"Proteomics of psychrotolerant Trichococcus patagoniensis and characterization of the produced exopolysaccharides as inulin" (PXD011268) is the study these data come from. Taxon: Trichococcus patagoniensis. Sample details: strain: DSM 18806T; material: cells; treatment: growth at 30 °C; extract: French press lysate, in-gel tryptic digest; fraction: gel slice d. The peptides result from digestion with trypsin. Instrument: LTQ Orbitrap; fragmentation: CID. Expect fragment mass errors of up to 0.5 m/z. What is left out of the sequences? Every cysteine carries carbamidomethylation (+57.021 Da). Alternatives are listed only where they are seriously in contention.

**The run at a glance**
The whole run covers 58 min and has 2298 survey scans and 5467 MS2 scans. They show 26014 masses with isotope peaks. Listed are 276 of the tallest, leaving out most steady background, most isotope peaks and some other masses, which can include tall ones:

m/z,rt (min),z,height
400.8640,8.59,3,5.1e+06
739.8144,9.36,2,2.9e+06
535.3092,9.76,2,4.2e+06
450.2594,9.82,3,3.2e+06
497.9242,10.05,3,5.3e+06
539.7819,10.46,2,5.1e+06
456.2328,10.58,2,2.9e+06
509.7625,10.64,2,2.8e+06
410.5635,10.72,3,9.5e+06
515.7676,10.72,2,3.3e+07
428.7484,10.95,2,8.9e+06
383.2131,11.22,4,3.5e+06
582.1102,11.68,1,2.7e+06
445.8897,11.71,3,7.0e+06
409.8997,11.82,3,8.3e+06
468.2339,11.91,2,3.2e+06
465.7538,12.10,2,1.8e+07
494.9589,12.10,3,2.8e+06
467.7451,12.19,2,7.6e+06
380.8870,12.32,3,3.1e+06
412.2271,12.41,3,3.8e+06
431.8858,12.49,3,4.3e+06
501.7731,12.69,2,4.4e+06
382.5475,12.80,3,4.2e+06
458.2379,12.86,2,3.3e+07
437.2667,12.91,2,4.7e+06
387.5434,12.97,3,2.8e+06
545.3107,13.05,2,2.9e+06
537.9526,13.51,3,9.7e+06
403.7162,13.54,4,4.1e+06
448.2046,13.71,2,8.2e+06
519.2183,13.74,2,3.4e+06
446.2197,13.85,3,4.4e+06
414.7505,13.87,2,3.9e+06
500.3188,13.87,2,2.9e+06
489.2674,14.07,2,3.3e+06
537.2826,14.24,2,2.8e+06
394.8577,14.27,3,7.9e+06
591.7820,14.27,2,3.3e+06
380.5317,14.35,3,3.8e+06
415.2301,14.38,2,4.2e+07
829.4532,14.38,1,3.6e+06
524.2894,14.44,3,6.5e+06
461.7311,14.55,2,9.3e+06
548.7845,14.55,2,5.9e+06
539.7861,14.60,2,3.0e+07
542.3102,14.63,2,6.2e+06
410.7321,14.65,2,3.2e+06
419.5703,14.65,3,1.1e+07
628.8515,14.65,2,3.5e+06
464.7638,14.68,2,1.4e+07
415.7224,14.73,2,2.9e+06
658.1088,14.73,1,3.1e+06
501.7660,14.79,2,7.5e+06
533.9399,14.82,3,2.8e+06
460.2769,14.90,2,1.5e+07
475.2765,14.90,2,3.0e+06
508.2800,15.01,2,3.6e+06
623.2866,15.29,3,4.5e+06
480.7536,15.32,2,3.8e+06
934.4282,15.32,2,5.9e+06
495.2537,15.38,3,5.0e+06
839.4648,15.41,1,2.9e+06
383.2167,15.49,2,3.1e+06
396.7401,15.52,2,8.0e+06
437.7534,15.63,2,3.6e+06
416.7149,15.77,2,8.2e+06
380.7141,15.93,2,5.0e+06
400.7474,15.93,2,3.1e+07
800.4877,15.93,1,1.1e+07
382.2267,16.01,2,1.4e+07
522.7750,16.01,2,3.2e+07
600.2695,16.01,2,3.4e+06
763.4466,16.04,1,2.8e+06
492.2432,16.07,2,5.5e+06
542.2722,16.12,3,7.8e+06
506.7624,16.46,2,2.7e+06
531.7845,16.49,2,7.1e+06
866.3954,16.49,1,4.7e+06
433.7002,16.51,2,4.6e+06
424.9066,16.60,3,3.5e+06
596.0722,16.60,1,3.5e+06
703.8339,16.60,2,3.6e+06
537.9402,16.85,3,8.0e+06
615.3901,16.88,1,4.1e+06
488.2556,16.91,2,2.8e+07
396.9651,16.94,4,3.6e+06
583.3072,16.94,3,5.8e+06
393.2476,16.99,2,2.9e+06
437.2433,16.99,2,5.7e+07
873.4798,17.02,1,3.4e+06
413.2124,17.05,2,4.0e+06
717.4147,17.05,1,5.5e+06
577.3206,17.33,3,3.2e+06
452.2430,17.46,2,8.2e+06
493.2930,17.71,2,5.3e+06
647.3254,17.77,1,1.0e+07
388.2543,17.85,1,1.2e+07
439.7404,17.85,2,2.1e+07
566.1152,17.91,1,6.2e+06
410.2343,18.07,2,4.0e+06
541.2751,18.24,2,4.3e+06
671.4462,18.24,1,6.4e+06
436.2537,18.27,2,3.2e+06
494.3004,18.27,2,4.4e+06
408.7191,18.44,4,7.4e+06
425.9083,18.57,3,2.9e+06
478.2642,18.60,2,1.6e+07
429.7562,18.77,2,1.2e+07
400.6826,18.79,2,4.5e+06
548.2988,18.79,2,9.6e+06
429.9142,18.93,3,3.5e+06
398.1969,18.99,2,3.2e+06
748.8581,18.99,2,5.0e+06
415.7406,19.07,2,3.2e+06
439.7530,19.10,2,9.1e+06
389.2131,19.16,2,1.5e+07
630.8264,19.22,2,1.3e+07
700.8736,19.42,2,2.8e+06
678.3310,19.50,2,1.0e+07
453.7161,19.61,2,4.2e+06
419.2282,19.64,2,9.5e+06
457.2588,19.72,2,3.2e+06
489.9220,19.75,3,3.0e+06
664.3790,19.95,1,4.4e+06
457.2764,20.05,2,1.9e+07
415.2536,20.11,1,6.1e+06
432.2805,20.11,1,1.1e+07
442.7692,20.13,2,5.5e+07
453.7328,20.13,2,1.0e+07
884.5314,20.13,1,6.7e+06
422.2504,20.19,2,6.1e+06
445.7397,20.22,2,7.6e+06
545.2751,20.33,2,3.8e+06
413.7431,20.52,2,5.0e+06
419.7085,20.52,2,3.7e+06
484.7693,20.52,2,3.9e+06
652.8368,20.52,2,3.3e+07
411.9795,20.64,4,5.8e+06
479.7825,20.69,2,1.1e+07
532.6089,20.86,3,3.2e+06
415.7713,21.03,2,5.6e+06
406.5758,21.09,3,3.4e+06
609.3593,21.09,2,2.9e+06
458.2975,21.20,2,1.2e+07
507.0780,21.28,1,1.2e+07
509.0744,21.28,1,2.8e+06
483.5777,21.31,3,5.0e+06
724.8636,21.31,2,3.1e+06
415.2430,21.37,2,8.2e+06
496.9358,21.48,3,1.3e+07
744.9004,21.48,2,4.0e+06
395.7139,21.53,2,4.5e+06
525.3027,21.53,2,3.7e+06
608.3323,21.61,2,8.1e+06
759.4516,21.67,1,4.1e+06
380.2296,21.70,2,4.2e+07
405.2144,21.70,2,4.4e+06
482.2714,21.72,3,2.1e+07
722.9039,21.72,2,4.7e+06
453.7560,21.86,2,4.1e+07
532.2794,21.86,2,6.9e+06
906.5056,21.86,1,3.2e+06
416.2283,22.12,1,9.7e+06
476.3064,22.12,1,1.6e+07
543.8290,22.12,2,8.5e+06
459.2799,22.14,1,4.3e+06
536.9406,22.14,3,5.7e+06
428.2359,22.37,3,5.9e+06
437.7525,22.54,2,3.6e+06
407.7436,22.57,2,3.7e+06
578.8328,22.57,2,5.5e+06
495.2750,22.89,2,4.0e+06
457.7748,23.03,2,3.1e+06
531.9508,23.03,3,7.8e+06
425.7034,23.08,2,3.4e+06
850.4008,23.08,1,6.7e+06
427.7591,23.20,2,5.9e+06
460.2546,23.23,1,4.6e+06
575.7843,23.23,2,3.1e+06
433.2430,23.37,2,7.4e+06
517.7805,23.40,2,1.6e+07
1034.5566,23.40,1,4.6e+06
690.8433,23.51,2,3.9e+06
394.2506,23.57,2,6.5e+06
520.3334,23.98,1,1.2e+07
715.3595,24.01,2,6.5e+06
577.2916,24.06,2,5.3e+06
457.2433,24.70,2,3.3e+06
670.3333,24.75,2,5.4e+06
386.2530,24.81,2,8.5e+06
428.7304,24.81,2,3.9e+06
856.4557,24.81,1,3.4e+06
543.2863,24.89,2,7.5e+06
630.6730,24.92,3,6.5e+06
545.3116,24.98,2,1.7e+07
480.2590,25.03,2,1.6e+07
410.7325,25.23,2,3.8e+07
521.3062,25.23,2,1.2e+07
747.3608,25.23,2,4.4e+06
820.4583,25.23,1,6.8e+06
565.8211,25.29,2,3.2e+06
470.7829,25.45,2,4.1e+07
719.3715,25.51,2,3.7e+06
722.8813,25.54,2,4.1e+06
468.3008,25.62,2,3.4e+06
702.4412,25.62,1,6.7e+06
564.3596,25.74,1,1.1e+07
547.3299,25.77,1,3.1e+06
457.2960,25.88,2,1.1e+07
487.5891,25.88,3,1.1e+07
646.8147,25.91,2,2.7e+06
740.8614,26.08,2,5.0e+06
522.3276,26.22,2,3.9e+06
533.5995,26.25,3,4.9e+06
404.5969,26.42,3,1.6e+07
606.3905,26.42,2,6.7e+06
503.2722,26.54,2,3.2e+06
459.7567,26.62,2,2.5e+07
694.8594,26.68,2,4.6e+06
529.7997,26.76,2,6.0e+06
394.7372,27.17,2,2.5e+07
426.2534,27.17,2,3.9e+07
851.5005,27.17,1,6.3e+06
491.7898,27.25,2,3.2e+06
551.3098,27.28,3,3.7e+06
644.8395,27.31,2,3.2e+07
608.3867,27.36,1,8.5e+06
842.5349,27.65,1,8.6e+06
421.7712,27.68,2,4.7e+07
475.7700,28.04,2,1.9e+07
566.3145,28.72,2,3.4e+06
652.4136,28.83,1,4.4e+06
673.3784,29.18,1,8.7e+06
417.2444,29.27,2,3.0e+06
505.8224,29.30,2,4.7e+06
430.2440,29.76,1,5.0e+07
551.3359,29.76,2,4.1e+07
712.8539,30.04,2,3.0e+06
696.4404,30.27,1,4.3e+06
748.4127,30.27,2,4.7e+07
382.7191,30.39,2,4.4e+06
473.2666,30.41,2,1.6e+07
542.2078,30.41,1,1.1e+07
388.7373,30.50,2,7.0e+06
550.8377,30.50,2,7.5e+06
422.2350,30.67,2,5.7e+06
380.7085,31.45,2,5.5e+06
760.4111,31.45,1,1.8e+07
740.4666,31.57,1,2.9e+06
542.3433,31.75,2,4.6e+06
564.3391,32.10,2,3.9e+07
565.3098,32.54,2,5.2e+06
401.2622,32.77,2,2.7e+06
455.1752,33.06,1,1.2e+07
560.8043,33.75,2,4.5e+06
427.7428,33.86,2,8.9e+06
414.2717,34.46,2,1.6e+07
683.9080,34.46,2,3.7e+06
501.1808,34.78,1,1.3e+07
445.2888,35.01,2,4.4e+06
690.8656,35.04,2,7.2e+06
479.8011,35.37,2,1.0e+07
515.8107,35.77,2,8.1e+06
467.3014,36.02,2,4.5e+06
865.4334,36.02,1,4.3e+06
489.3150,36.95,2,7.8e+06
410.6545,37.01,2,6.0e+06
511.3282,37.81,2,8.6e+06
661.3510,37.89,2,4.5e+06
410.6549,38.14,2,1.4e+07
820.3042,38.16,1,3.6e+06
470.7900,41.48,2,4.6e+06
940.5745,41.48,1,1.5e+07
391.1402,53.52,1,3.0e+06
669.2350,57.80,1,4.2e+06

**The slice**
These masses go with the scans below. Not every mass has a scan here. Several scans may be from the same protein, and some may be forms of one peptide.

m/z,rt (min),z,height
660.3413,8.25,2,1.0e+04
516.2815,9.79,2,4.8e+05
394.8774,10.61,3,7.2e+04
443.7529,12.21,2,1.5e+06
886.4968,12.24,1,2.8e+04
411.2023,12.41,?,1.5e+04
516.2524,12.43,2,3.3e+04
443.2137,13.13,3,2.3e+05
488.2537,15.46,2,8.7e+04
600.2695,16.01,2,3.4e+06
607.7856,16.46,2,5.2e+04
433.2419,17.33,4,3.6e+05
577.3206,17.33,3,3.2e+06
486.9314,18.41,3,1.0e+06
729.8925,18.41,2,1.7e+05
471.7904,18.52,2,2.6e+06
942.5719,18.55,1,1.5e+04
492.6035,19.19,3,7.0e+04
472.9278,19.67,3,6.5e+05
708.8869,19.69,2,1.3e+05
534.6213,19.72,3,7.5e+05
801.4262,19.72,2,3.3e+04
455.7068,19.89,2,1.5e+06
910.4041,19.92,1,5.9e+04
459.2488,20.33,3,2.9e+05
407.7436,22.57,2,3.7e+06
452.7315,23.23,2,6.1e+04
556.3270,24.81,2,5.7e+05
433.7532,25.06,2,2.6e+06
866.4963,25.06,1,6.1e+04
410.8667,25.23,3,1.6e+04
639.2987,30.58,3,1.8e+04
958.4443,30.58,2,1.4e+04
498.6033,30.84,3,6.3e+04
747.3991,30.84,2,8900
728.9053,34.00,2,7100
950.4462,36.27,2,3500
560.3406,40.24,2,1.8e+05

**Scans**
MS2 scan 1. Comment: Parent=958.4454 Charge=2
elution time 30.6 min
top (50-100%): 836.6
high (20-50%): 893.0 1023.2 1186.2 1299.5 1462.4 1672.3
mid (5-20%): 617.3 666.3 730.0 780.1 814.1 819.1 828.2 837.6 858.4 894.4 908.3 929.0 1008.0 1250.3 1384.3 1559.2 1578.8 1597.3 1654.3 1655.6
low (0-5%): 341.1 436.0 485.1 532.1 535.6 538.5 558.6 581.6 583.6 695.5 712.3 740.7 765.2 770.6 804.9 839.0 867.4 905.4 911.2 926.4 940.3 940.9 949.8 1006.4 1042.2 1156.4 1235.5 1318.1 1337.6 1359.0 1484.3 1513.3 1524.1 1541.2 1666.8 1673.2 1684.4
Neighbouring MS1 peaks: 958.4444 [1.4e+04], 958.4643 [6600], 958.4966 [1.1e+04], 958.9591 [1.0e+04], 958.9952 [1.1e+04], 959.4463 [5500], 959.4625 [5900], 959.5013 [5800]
Proposed peptide: DQPIYLYDQNSM[+15.9949]LSGR (secure, 99%)
From: Rhodanese-related sulfurtransferase (C8U37_10719, A0A2T5ILE6)
Annotation: y7 (780.1), y8 (908.3), y9 (1023.2), y10 (1186.2), y11 (1299.5), y12 (1462.4), y14 (1672.3), y14++ (836.6), b5 (617.3), b6 (730.0), b7 (893.0), b8 (1008.0), b10 (1250.3), b12 (1484.3), b13 (1597.3), b14 (1684.4), y14-NH3 (1655.6), b4-H2O (436.0), y14-H2O++ or y14-NH3++ (828.2), y14 iso1 (1673.2)

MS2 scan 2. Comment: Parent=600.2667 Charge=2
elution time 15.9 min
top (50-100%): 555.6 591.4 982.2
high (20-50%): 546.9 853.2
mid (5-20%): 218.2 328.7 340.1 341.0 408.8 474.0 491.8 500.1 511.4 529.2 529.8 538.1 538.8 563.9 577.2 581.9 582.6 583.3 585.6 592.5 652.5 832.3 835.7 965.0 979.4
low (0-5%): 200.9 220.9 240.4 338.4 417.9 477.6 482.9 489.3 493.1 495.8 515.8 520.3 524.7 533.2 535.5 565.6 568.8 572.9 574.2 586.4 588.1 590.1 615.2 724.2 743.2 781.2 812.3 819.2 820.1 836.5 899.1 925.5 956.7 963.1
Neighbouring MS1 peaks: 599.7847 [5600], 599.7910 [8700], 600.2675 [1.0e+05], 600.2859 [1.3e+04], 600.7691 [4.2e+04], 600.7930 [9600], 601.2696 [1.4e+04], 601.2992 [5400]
Proposed peptide: YGFKNNEEQA (probable, 90%)
From: Large ribosomal subunit protein bL31B (rpmE2, A0A2T5IF26)
Annotation: y2 (218.2), y5 (590.1), y7 (832.3), y8 (979.4), b2 (220.9), b6 (724.2), b7 (853.2), b8 (982.2), b9++ (555.6), y2-NH3 (200.9), a3 (340.1), p-H2O++ (591.4)

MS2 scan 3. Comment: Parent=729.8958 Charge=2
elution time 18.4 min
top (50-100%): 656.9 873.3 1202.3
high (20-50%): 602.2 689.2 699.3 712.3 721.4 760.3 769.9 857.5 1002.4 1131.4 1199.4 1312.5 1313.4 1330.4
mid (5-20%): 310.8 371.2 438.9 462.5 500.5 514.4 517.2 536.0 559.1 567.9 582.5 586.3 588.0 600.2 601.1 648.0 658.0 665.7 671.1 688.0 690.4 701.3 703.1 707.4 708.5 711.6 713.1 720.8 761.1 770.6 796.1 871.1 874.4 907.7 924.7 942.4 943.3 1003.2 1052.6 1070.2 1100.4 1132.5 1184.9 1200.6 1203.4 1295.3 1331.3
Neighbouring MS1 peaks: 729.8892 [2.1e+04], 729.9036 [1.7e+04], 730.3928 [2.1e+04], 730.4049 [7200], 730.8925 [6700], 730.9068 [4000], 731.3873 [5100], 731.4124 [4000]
Proposed peptide: KQAEELATAQELK (secure, 99%)
From: Large ribosomal subunit protein bL9 (rplI, A0A2T5III4)
Annotation: y4 (517.2), y5 (588.0), y6 (689.2), y7 (760.3), y8 (873.3), y9 (1002.4), y10 (1131.4), y11 (1202.3), y12 (1330.4), y12++ (665.7), b6 (699.3), b9 (942.4), b10 (1070.2), b11 (1199.4), b11++ (600.2), b12 (1312.5), y3-H2O (371.2), b12++ or y12-H2O++ (656.9), p-H2O++ (720.8), y6 iso1 (690.4), y7 iso1 (761.1), y8 iso1 (874.4), y9 iso1 (1003.2), y10 iso1 (1132.5), y11 iso1 (1203.4), y12 iso1 (1331.3)

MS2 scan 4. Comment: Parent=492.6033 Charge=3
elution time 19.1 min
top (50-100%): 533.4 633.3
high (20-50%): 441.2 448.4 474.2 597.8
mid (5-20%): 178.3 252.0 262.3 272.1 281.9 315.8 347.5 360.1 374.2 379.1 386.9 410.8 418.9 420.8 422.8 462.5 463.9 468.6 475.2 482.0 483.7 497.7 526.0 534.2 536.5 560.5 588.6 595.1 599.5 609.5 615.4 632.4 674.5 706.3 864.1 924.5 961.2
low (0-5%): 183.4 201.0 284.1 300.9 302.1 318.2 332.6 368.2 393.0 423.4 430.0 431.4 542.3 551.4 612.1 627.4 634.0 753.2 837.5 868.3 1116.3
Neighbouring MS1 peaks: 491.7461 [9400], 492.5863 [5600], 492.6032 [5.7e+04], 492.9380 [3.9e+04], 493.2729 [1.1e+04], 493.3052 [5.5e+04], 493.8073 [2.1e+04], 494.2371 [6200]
Proposed peptide: [-17.0265]-QVAEALQKQHNVK (secure, 99%)
From: Large ribosomal subunit protein bL9 (rplI, A0A2T5III4)
Annotation: y7++ (441.2), y8++ (497.7), y9++ (533.4), y10++ (597.8), y11++ (633.3), y11+++ (422.8)

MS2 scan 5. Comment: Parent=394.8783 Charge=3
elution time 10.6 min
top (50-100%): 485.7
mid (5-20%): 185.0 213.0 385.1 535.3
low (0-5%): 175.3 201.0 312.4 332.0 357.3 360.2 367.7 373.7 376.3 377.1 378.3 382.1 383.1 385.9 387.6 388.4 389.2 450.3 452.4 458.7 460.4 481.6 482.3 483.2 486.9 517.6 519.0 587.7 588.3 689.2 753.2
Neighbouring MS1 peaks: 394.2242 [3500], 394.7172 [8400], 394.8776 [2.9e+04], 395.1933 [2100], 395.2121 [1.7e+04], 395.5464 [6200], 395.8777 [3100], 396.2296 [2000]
Proposed peptide: LVANKYM[+15.9949]EAK (secure, 99%)
From: NADH:ubiquinone reductase (non-electrogenic) (C8U37_11119, A0A2T5IJB6)
Annotation: y8++ (485.7), y9++ (535.3), b2 (213.0), a2 (185.0), p-H2O+++ (389.2)

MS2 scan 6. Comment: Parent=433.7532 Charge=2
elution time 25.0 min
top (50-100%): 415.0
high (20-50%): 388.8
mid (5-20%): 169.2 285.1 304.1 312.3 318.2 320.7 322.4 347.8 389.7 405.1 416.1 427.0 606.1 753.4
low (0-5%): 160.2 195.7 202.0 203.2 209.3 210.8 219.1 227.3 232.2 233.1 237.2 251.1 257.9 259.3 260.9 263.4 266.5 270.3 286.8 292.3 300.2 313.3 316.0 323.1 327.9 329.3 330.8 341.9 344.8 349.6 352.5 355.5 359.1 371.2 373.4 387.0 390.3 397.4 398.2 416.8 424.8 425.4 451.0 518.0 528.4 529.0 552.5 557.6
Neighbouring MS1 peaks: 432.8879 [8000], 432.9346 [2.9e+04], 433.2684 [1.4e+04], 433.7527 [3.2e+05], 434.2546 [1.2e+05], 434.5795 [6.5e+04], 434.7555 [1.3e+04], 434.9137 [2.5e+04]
Proposed peptide: LFGSITTK (probable, 90%)
From: Large ribosomal subunit protein bL9 (rplI, A0A2T5III4)
Annotation: y6 (606.1), y7 (753.4), b3 (318.2), b4 (405.1), b3-H2O (300.2), b4-H2O (387.0)

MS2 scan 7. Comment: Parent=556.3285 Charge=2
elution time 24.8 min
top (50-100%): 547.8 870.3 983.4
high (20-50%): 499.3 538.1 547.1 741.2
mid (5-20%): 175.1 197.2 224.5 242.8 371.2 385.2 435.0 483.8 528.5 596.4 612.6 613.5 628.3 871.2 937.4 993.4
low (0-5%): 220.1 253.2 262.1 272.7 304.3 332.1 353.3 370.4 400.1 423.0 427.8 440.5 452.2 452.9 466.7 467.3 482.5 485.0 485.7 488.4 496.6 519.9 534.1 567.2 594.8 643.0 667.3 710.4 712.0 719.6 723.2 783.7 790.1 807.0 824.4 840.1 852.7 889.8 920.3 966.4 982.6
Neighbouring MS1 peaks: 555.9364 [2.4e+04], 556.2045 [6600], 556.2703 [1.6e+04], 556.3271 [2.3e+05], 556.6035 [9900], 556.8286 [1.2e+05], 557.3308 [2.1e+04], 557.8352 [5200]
Proposed peptide: KIELENPIR (secure, 99%)
From: Large ribosomal subunit protein bL9 (rplI, A0A2T5III4)
Annotation: y1 (175.1), y3 (385.2), y4 (499.3), y5 (628.3), y6 (741.2), y7 (870.3), y8 (983.4), b3 (371.2), b4++ (242.8), b7 (824.4), b8 (937.4), y8-NH3 (966.4), b3-H2O (353.3), b4-NH3 (467.3), b5-NH3 (596.4), b6-NH3 (710.4), p-H2O++ (547.1), y7 iso1 (871.2)

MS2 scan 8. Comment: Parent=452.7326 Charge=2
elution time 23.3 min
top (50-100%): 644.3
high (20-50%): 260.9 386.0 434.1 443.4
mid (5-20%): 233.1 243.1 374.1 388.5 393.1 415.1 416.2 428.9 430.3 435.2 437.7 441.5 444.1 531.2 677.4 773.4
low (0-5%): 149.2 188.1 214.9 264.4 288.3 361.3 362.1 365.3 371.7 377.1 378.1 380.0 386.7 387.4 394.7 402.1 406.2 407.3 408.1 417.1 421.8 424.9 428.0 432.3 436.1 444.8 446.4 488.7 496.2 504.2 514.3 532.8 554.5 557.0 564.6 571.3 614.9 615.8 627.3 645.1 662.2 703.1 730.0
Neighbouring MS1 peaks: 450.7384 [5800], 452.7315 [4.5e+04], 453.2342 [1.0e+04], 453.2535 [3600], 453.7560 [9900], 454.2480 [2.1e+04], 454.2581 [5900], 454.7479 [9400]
Proposed peptide: MEIDQIR (secure, 99%)
From: Segregation and condensation protein B (scpB, A0A2T5ILI7)
Annotation: y3 (416.2), y4 (531.2), y5 (644.3), y6 (773.4), b2 (260.9), b3 (374.1), y5-NH3 (627.3), b2-H2O (243.1), a2 (233.1), p-H2O++ (443.4), y3 iso1 (417.1), y5 iso1 (645.1)

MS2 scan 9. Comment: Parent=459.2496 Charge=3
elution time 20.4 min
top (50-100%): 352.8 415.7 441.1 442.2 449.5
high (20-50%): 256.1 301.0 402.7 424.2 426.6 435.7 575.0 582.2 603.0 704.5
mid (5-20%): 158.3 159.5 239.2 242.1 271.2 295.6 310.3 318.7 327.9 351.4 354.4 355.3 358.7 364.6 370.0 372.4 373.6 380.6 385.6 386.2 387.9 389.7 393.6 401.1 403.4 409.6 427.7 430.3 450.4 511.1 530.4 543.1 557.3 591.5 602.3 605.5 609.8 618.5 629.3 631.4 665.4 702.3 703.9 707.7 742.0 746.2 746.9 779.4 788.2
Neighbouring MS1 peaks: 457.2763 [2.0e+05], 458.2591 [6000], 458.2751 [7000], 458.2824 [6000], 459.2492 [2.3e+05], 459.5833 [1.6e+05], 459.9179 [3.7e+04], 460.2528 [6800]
Proposed peptide: IAQEDDLIRFR (outside chance, 30%); else something else (favoured, 70%)
From: Glyoxalase family protein (C8U37_12913, A0A2T5I951), if the peptide is right
Annotation: y4 (591.5), y5 (704.5), y5++ (352.8), b5 (557.3), b8++ (449.5), b4-H2O (424.2), b8-H2O++ (441.1)

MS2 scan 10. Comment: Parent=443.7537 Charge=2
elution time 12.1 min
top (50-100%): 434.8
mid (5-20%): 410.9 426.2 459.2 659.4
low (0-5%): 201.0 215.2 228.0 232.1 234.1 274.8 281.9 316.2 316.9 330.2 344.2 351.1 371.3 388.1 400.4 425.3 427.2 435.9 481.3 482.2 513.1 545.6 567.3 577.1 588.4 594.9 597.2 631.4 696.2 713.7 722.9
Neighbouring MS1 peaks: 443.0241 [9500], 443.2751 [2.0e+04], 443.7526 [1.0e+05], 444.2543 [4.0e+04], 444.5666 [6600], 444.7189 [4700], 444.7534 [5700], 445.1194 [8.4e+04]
Proposed peptide: QVAEALQK (secure, 99%)
From: Large ribosomal subunit protein bL9 (rplI, A0A2T5III4)
Annotation: y3 (388.1), y4 (459.2), y6 (659.4), y6++ (330.2), b2 (228.0), b3-NH3 (281.9), b4-NH3 (410.9), b5-NH3 (482.2), p-H2O++ (434.8)

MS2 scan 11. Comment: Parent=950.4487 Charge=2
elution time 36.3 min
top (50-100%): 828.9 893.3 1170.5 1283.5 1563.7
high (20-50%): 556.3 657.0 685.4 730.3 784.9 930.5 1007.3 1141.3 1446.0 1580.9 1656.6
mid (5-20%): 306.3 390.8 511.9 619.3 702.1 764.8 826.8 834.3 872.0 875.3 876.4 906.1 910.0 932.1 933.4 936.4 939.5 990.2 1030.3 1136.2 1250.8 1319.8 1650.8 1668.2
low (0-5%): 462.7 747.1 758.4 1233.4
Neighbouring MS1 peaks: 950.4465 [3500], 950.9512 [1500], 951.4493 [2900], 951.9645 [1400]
Relative to scan 1, the neutral mass is about 15.99 Da lighter. The peaks in common include that scan's b6 and b7. Moved by the same mass, divided by the ion's charge: scan 1's y9 to 1007.3, y10 to 1170.5, y11 to 1283.5, y14 to 1656.6, y14++ to 828.9.
Proposed peptide: DQPIYLYDQNSMLSGR (probable, 90%)
From: Rhodanese-related sulfurtransferase (C8U37_10719, A0A2T5ILE6)
Annotation: y9 (1007.3), y10 (1170.5), y11 (1283.5), y14 (1656.6), y14++ (828.9), b6 (730.3), b7 (893.3), b9 (1136.2), y7-NH3 (747.1), b7-NH3 (876.4), b10-NH3 (1233.4), b13-H2O (1563.7), a6 (702.1)

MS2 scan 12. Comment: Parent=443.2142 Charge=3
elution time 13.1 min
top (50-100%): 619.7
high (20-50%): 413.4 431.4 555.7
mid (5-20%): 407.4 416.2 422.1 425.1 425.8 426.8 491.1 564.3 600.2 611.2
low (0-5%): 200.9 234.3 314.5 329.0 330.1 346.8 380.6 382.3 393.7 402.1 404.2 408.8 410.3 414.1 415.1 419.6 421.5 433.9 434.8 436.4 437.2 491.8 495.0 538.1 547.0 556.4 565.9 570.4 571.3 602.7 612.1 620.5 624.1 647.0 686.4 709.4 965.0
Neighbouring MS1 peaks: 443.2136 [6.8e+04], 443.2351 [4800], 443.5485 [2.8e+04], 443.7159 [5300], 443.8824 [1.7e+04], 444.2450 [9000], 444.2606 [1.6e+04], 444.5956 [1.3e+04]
Proposed peptide: KYGFKNNEEQA (secure, 99%)
From: Large ribosomal subunit protein bL31B (rpmE2, A0A2T5IF26)
Annotation: y10++ (600.2), b8++ (491.1), b9++ (555.7), b10++ (619.7), b10+++ (413.4), b10-H2O++ or b10-NH3++ (611.2)

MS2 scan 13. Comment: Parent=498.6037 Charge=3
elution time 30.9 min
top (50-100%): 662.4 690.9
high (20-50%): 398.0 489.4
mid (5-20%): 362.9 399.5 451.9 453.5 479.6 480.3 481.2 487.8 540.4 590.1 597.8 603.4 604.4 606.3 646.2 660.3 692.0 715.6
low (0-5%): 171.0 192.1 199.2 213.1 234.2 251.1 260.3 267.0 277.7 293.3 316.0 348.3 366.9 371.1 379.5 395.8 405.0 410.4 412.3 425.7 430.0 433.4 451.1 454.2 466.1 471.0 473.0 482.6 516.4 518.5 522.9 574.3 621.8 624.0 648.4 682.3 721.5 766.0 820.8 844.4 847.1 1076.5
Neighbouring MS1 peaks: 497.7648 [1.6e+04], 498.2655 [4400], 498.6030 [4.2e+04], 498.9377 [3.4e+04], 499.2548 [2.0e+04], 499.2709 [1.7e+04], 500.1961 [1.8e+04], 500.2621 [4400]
Proposed peptide: IGEDGRLFGSITTK (secure, 98%)
From: Large ribosomal subunit protein bL9 (rplI, A0A2T5III4)
Annotation: y6 (606.3), y10++ (540.4), y11++ (597.8), y12++ (662.4), y13++ (690.9), b2 (171.0), b12++ (624.0), b5-H2O (454.2)

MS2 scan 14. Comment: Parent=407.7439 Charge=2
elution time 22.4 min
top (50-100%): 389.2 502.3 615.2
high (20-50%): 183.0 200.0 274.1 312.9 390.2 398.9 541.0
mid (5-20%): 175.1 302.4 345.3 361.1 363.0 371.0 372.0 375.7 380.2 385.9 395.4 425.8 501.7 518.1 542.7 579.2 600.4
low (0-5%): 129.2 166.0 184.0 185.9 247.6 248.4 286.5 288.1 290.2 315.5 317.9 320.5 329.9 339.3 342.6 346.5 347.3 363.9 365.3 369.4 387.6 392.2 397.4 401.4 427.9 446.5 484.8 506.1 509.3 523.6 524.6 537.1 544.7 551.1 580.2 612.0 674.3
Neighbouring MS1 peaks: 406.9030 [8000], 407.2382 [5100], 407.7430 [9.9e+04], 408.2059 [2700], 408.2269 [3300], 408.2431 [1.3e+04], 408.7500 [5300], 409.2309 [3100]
Proposed peptide: AQLIDVR (secure, 99%)
From: Rhodanese-related sulfurtransferase (C8U37_10719, A0A2T5ILE6)
Annotation: y1 (175.1), y2 (274.1), y3 (389.2), y4 (502.3), y5 (615.2), b2 (200.0), b2-NH3 (183.0), p-H2O++ (398.9), y3 iso1 (390.2)

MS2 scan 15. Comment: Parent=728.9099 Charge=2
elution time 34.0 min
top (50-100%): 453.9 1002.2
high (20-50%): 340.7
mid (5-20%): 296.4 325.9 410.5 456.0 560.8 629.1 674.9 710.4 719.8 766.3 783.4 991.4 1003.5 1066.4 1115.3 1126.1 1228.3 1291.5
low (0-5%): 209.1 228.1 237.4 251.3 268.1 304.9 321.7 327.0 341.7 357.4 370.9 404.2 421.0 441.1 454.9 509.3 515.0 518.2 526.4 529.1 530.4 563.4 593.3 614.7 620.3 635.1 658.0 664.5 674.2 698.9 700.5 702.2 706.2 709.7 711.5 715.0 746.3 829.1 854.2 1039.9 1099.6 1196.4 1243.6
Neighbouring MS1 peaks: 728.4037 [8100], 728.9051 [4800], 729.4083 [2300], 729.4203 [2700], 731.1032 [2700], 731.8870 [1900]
Proposed peptide: not identified

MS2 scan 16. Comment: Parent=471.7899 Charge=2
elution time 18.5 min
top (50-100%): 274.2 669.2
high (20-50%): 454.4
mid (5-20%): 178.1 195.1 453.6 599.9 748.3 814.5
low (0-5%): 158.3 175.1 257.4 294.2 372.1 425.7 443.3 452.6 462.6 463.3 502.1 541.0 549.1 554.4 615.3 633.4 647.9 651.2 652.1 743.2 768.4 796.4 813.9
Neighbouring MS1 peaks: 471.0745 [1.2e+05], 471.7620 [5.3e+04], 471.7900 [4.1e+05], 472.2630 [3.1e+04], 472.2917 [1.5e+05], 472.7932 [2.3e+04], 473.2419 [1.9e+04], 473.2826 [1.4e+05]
Proposed peptide: KAQLIDVR (secure, 99%)
From: Rhodanese-related sulfurtransferase (C8U37_10719, A0A2T5ILE6)
Annotation: y1 (175.1), y2 (274.2), y7 (814.5), b5 (554.4), b6 (669.2), b7 (768.4)

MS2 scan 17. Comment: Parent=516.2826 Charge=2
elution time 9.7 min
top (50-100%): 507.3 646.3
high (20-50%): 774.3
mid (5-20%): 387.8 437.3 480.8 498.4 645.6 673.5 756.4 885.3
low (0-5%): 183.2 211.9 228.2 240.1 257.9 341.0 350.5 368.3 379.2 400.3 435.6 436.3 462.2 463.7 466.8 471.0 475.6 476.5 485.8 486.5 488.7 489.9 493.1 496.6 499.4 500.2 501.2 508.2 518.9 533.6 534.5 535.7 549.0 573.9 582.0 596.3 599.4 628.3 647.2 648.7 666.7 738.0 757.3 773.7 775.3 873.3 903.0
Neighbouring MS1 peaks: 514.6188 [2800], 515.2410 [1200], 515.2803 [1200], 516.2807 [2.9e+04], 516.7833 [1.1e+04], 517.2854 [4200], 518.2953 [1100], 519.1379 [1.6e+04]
Proposed peptide: ASVKPICEK (secure, 99%)
From: Large ribosomal subunit protein bL36 (rpmJ, A0A2T5IP80)
Annotation: y4 (549.0), y5 (646.3), y6 (774.3), y6++ (387.8), y7 (873.3), y7++ (437.3), y8++ (480.8), b8 (885.3), y5-H2O (628.3), b3-H2O (240.1), p-H2O++ (507.3), y5 iso1 (647.2), y6 iso1 (775.3)

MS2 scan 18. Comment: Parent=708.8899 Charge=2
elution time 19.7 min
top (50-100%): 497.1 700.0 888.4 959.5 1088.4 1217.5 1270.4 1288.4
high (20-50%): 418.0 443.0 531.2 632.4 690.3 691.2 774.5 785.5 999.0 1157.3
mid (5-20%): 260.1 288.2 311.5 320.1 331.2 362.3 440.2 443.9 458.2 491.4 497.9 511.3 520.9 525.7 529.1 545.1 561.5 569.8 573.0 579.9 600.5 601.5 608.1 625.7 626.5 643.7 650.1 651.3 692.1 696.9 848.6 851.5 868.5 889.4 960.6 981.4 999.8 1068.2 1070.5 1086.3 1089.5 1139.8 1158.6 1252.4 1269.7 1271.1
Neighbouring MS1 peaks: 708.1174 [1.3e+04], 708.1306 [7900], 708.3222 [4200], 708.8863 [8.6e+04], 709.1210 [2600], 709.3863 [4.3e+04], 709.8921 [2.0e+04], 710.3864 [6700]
Proposed peptide: KAEEANAATISALK (secure, 99%)
From: Large ribosomal subunit protein bL9 (rplI, A0A2T5III4)
Annotation: y2 (260.1), y3 (331.2), y4 (418.0), y5 (531.2), y6 (632.4), y8 (774.5), y9 (888.4), y10 (959.5), y11 (1088.4), y12 (1217.5), y13 (1288.4), b4 (458.2), b5 (529.1), b11 (1086.3), b12 (1157.3), b13 (1270.4), y11-H2O (1070.5), b4-H2O (440.2), b10-H2O (981.4), b13-H2O (1252.4), p-H2O++ (700.0), y9 iso1 (889.4), y10 iso1 (960.6), y11 iso1 (1089.5)

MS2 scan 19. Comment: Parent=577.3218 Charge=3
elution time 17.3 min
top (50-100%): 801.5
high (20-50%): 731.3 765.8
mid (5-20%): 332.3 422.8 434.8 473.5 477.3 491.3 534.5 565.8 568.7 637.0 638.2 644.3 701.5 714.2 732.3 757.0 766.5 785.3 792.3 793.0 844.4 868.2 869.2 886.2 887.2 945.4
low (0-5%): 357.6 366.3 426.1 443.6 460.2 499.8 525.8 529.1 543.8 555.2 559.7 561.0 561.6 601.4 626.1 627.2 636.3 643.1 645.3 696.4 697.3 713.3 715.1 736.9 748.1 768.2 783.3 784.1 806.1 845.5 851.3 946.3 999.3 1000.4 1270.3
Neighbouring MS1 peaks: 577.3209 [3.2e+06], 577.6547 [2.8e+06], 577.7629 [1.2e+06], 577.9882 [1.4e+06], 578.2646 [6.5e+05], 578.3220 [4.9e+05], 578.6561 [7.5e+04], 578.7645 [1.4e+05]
Against scan 18, this peptide measures about 313.18 Da heavier. The peaks in common include scan 18's b5. Moved by the same mass: that scan's y3 to 644.3 (y6 here), y4 to 731.3 (y7 here), y5 to 844.4 (y8 here), y6 to 945.4 (y9 here).
Proposed peptide: KAEEANAATISALKGQK (secure, 99%)
From: Large ribosomal subunit protein bL9 (rplI, A0A2T5III4)
Annotation: y4 (460.2), y6 (644.3), y7 (731.3), y8 (844.4), y8++ (422.8), y9 (945.4), y12++ (601.4), y14++ (701.5), y15++ (765.8), y16++ (801.5), b5 (529.1), b6 (643.1), b7 (714.2), b8 (785.3), b9 (886.2), b9++ (443.6), b11++ (543.8), y7-H2O (713.3), b7-NH3 (697.3), b8-NH3 (768.2), b9-H2O (868.2), b16++ or y16-H2O++ (792.3), y6 iso1 (645.3), b7 iso1 (715.1), y7 iso1 (732.3), y8 iso1 (845.5), b9-H2O iso1 (869.2), b9 iso1 (887.2), y9 iso1 (946.3)

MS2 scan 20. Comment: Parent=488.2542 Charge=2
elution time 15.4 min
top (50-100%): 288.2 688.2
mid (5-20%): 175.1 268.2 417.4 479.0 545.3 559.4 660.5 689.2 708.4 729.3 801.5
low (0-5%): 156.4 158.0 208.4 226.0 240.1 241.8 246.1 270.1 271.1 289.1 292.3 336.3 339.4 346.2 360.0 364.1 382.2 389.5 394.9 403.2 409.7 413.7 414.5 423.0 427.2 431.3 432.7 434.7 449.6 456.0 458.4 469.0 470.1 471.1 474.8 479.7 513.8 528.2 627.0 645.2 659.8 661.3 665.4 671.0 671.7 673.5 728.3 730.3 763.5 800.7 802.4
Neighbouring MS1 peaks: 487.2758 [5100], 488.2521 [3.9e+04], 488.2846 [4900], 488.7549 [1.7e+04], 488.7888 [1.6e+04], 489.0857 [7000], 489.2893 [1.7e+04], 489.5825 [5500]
Proposed peptide: [-17.0265]-QRYQEIR (secure, 99%)
From: Rhodanese-related sulfurtransferase (C8U37_10719, A0A2T5ILE6)
Annotation: y1 (175.1), y2 (288.2), y3 (417.4), y4 (545.3), y5 (708.4), b2 (268.2), b3 (431.3), b4 (559.4), b5 (688.2), b6 (801.5), a3 (403.2), b5 iso1 (689.2), b6 iso1 (802.4)

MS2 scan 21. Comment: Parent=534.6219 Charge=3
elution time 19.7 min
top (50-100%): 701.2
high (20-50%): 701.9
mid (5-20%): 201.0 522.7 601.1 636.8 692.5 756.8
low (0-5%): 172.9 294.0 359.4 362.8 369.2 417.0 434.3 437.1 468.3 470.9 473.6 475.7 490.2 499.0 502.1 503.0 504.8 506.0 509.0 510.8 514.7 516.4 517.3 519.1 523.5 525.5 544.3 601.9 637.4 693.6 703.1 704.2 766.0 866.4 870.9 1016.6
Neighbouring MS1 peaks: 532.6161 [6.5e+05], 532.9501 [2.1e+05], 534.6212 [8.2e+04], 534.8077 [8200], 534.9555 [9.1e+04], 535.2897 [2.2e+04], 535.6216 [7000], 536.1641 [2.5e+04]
Proposed peptide: AEEANAATISALKGQK (probable, 90%)
From: Large ribosomal subunit protein bL9 (rplI, A0A2T5III4)
Annotation: y10 (1016.6), y10++ (509.0), y11++ (544.3), y13++ (636.8), y14++ (701.2), y15++ (766.0), b2 (201.0), y14-H2O++ (692.5)

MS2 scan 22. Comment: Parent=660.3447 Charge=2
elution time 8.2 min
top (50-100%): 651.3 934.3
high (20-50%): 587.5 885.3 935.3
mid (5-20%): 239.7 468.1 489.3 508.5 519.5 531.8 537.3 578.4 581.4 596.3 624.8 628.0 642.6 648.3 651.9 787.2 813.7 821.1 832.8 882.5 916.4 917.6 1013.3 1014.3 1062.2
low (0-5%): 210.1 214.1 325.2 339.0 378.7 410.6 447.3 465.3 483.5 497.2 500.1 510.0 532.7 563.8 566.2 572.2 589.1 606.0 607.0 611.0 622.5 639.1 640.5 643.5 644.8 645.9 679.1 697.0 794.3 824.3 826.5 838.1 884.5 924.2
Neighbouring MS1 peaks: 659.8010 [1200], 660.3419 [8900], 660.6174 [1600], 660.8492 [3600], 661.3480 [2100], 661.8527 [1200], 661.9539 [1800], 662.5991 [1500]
Against scan 17, this peptide measures about 288.12 Da heavier. Shared peaks include scan 17's b8. Moved by the same mass, divided by the ion's charge: that scan's y5 to 934.3 (y7 here), y6++ to 531.8 (y8++ here), y7++ to 581.4 (y9++ here).
Proposed peptide: ASVKPICEKCK (secure, 99%)
From: Large ribosomal subunit protein bL36 (rpmJ, A0A2T5IP80)
Annotation: y7 (934.3), y7++ (468.1), y8++ (531.8), y9++ (581.4), b6 (596.3), b8 (885.3), b9 (1013.3), y7-H2O (916.4), p-H2O++ (651.3), y7-H2O iso1 (917.6), y7 iso1 (935.3), b9 iso1 (1014.3)

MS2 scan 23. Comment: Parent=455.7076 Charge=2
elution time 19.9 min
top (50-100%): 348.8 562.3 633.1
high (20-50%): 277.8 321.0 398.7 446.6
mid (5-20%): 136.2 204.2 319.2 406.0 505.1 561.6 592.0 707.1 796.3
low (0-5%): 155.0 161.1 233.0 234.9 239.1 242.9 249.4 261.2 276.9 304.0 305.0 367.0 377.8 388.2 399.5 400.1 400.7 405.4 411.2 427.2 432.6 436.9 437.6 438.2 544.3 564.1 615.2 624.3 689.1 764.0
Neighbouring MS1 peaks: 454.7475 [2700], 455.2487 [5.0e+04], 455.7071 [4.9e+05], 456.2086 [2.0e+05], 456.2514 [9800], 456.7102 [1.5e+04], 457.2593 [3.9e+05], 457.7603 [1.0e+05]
Proposed peptide: GGYAGWDGK (secure, 99%)
From: Rhodanese-related sulfurtransferase (C8U37_10719, A0A2T5ILE6)
Annotation: y3 (319.2), y4 (505.1), y5 (562.3), y6 (633.1), y7 (796.3), y7++ (398.7), b3 (277.8), b4 (348.8), b5 (406.0), b6 (592.0), b7 (707.1), b8 (764.0), y5-H2O (544.3), b7-H2O (689.1), a4 (321.0), a6 (564.1), p-H2O++ (446.6)

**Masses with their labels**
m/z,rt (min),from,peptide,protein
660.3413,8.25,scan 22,ASVKPICEKCK,rpmJ
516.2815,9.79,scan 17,ASVKPICEK,rpmJ
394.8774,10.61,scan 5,LVANKYM[+15.9949]EAK,NADH:ubiquinone reductase (non-electrogenic) (A0A2T5IJB6)
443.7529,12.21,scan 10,QVAEALQK,rplI
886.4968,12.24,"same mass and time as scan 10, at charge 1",QVAEALQK,rplI
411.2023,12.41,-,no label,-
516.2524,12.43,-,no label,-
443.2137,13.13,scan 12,KYGFKNNEEQA,rpmE2
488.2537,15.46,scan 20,[-17.0265]-QRYQEIR,Rhodanese-related sulfurtransferase (A0A2T5ILE6)
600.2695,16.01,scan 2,YGFKNNEEQA,rpmE2
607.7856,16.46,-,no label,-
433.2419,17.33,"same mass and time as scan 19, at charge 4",KAEEANAATISALKGQK,rplI
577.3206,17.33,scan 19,KAEEANAATISALKGQK,rplI
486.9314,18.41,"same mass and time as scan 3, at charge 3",KQAEELATAQELK,rplI
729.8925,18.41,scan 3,KQAEELATAQELK,rplI
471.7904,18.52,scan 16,KAQLIDVR,Rhodanese-related sulfurtransferase (A0A2T5ILE6)
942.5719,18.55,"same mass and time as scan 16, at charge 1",KAQLIDVR,Rhodanese-related sulfurtransferase (A0A2T5ILE6)
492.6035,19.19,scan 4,[-17.0265]-QVAEALQKQHNVK,rplI
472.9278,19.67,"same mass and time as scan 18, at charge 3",KAEEANAATISALK,rplI
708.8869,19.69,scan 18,KAEEANAATISALK,rplI
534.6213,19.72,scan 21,AEEANAATISALKGQK,rplI
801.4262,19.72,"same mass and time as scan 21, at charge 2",AEEANAATISALKGQK,rplI
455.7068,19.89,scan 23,GGYAGWDGK,Rhodanese-related sulfurtransferase (A0A2T5ILE6)
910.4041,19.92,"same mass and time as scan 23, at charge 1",GGYAGWDGK,Rhodanese-related sulfurtransferase (A0A2T5ILE6)
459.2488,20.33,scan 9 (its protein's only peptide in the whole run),IAQEDDLIRFR (only a guess),"Glyoxalase family protein (A0A2T5I951), if the peptide is right (rests on one peptide)"
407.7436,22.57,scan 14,AQLIDVR,Rhodanese-related sulfurtransferase (A0A2T5ILE6)
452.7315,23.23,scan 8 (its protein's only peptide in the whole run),MEIDQIR,scpB (rests on one peptide)
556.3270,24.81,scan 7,KIELENPIR,rplI
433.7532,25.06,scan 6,LFGSITTK,rplI
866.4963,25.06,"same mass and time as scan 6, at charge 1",LFGSITTK,rplI
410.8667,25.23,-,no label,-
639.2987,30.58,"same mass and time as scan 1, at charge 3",DQPIYLYDQNSM[+15.9949]LSGR,Rhodanese-related sulfurtransferase (A0A2T5ILE6)
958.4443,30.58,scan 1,DQPIYLYDQNSM[+15.9949]LSGR,Rhodanese-related sulfurtransferase (A0A2T5ILE6)
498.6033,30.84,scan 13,IGEDGRLFGSITTK,rplI
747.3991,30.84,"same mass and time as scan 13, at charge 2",IGEDGRLFGSITTK,rplI
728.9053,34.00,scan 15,no label,-
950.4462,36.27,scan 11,DQPIYLYDQNSMLSGR,Rhodanese-related sulfurtransferase (A0A2T5ILE6)
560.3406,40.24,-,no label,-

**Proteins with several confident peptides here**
- Scans 1, 11, 14, 16, 20 and 23: 5 peptides of Rhodanese-related sulfurtransferase (C8U37_10719, A0A2T5ILE6). These scans cover residues 49-56, 79-85, 87-102 and 120-128 of its 133 residues.
- Scans 2 and 12: 2 peptides of Large ribosomal subunit protein bL31B (rpmE2, A0A2T5IF26). These scans cover residues 77-87 of its 87 residues.
- Scans 3, 4, 6, 7, 10, 13, 18, 19 and 21: 9 peptides of Large ribosomal subunit protein bL9 (rplI, A0A2T5III4). These scans cover residues 34-50, 56-68, 84-110 and 115-123 of its 149 residues.
- Scans 17 and 22: 2 peptides of Large ribosomal subunit protein bL36 (rpmJ, A0A2T5IP80). These scans cover residues 5-15 of its 37 residues.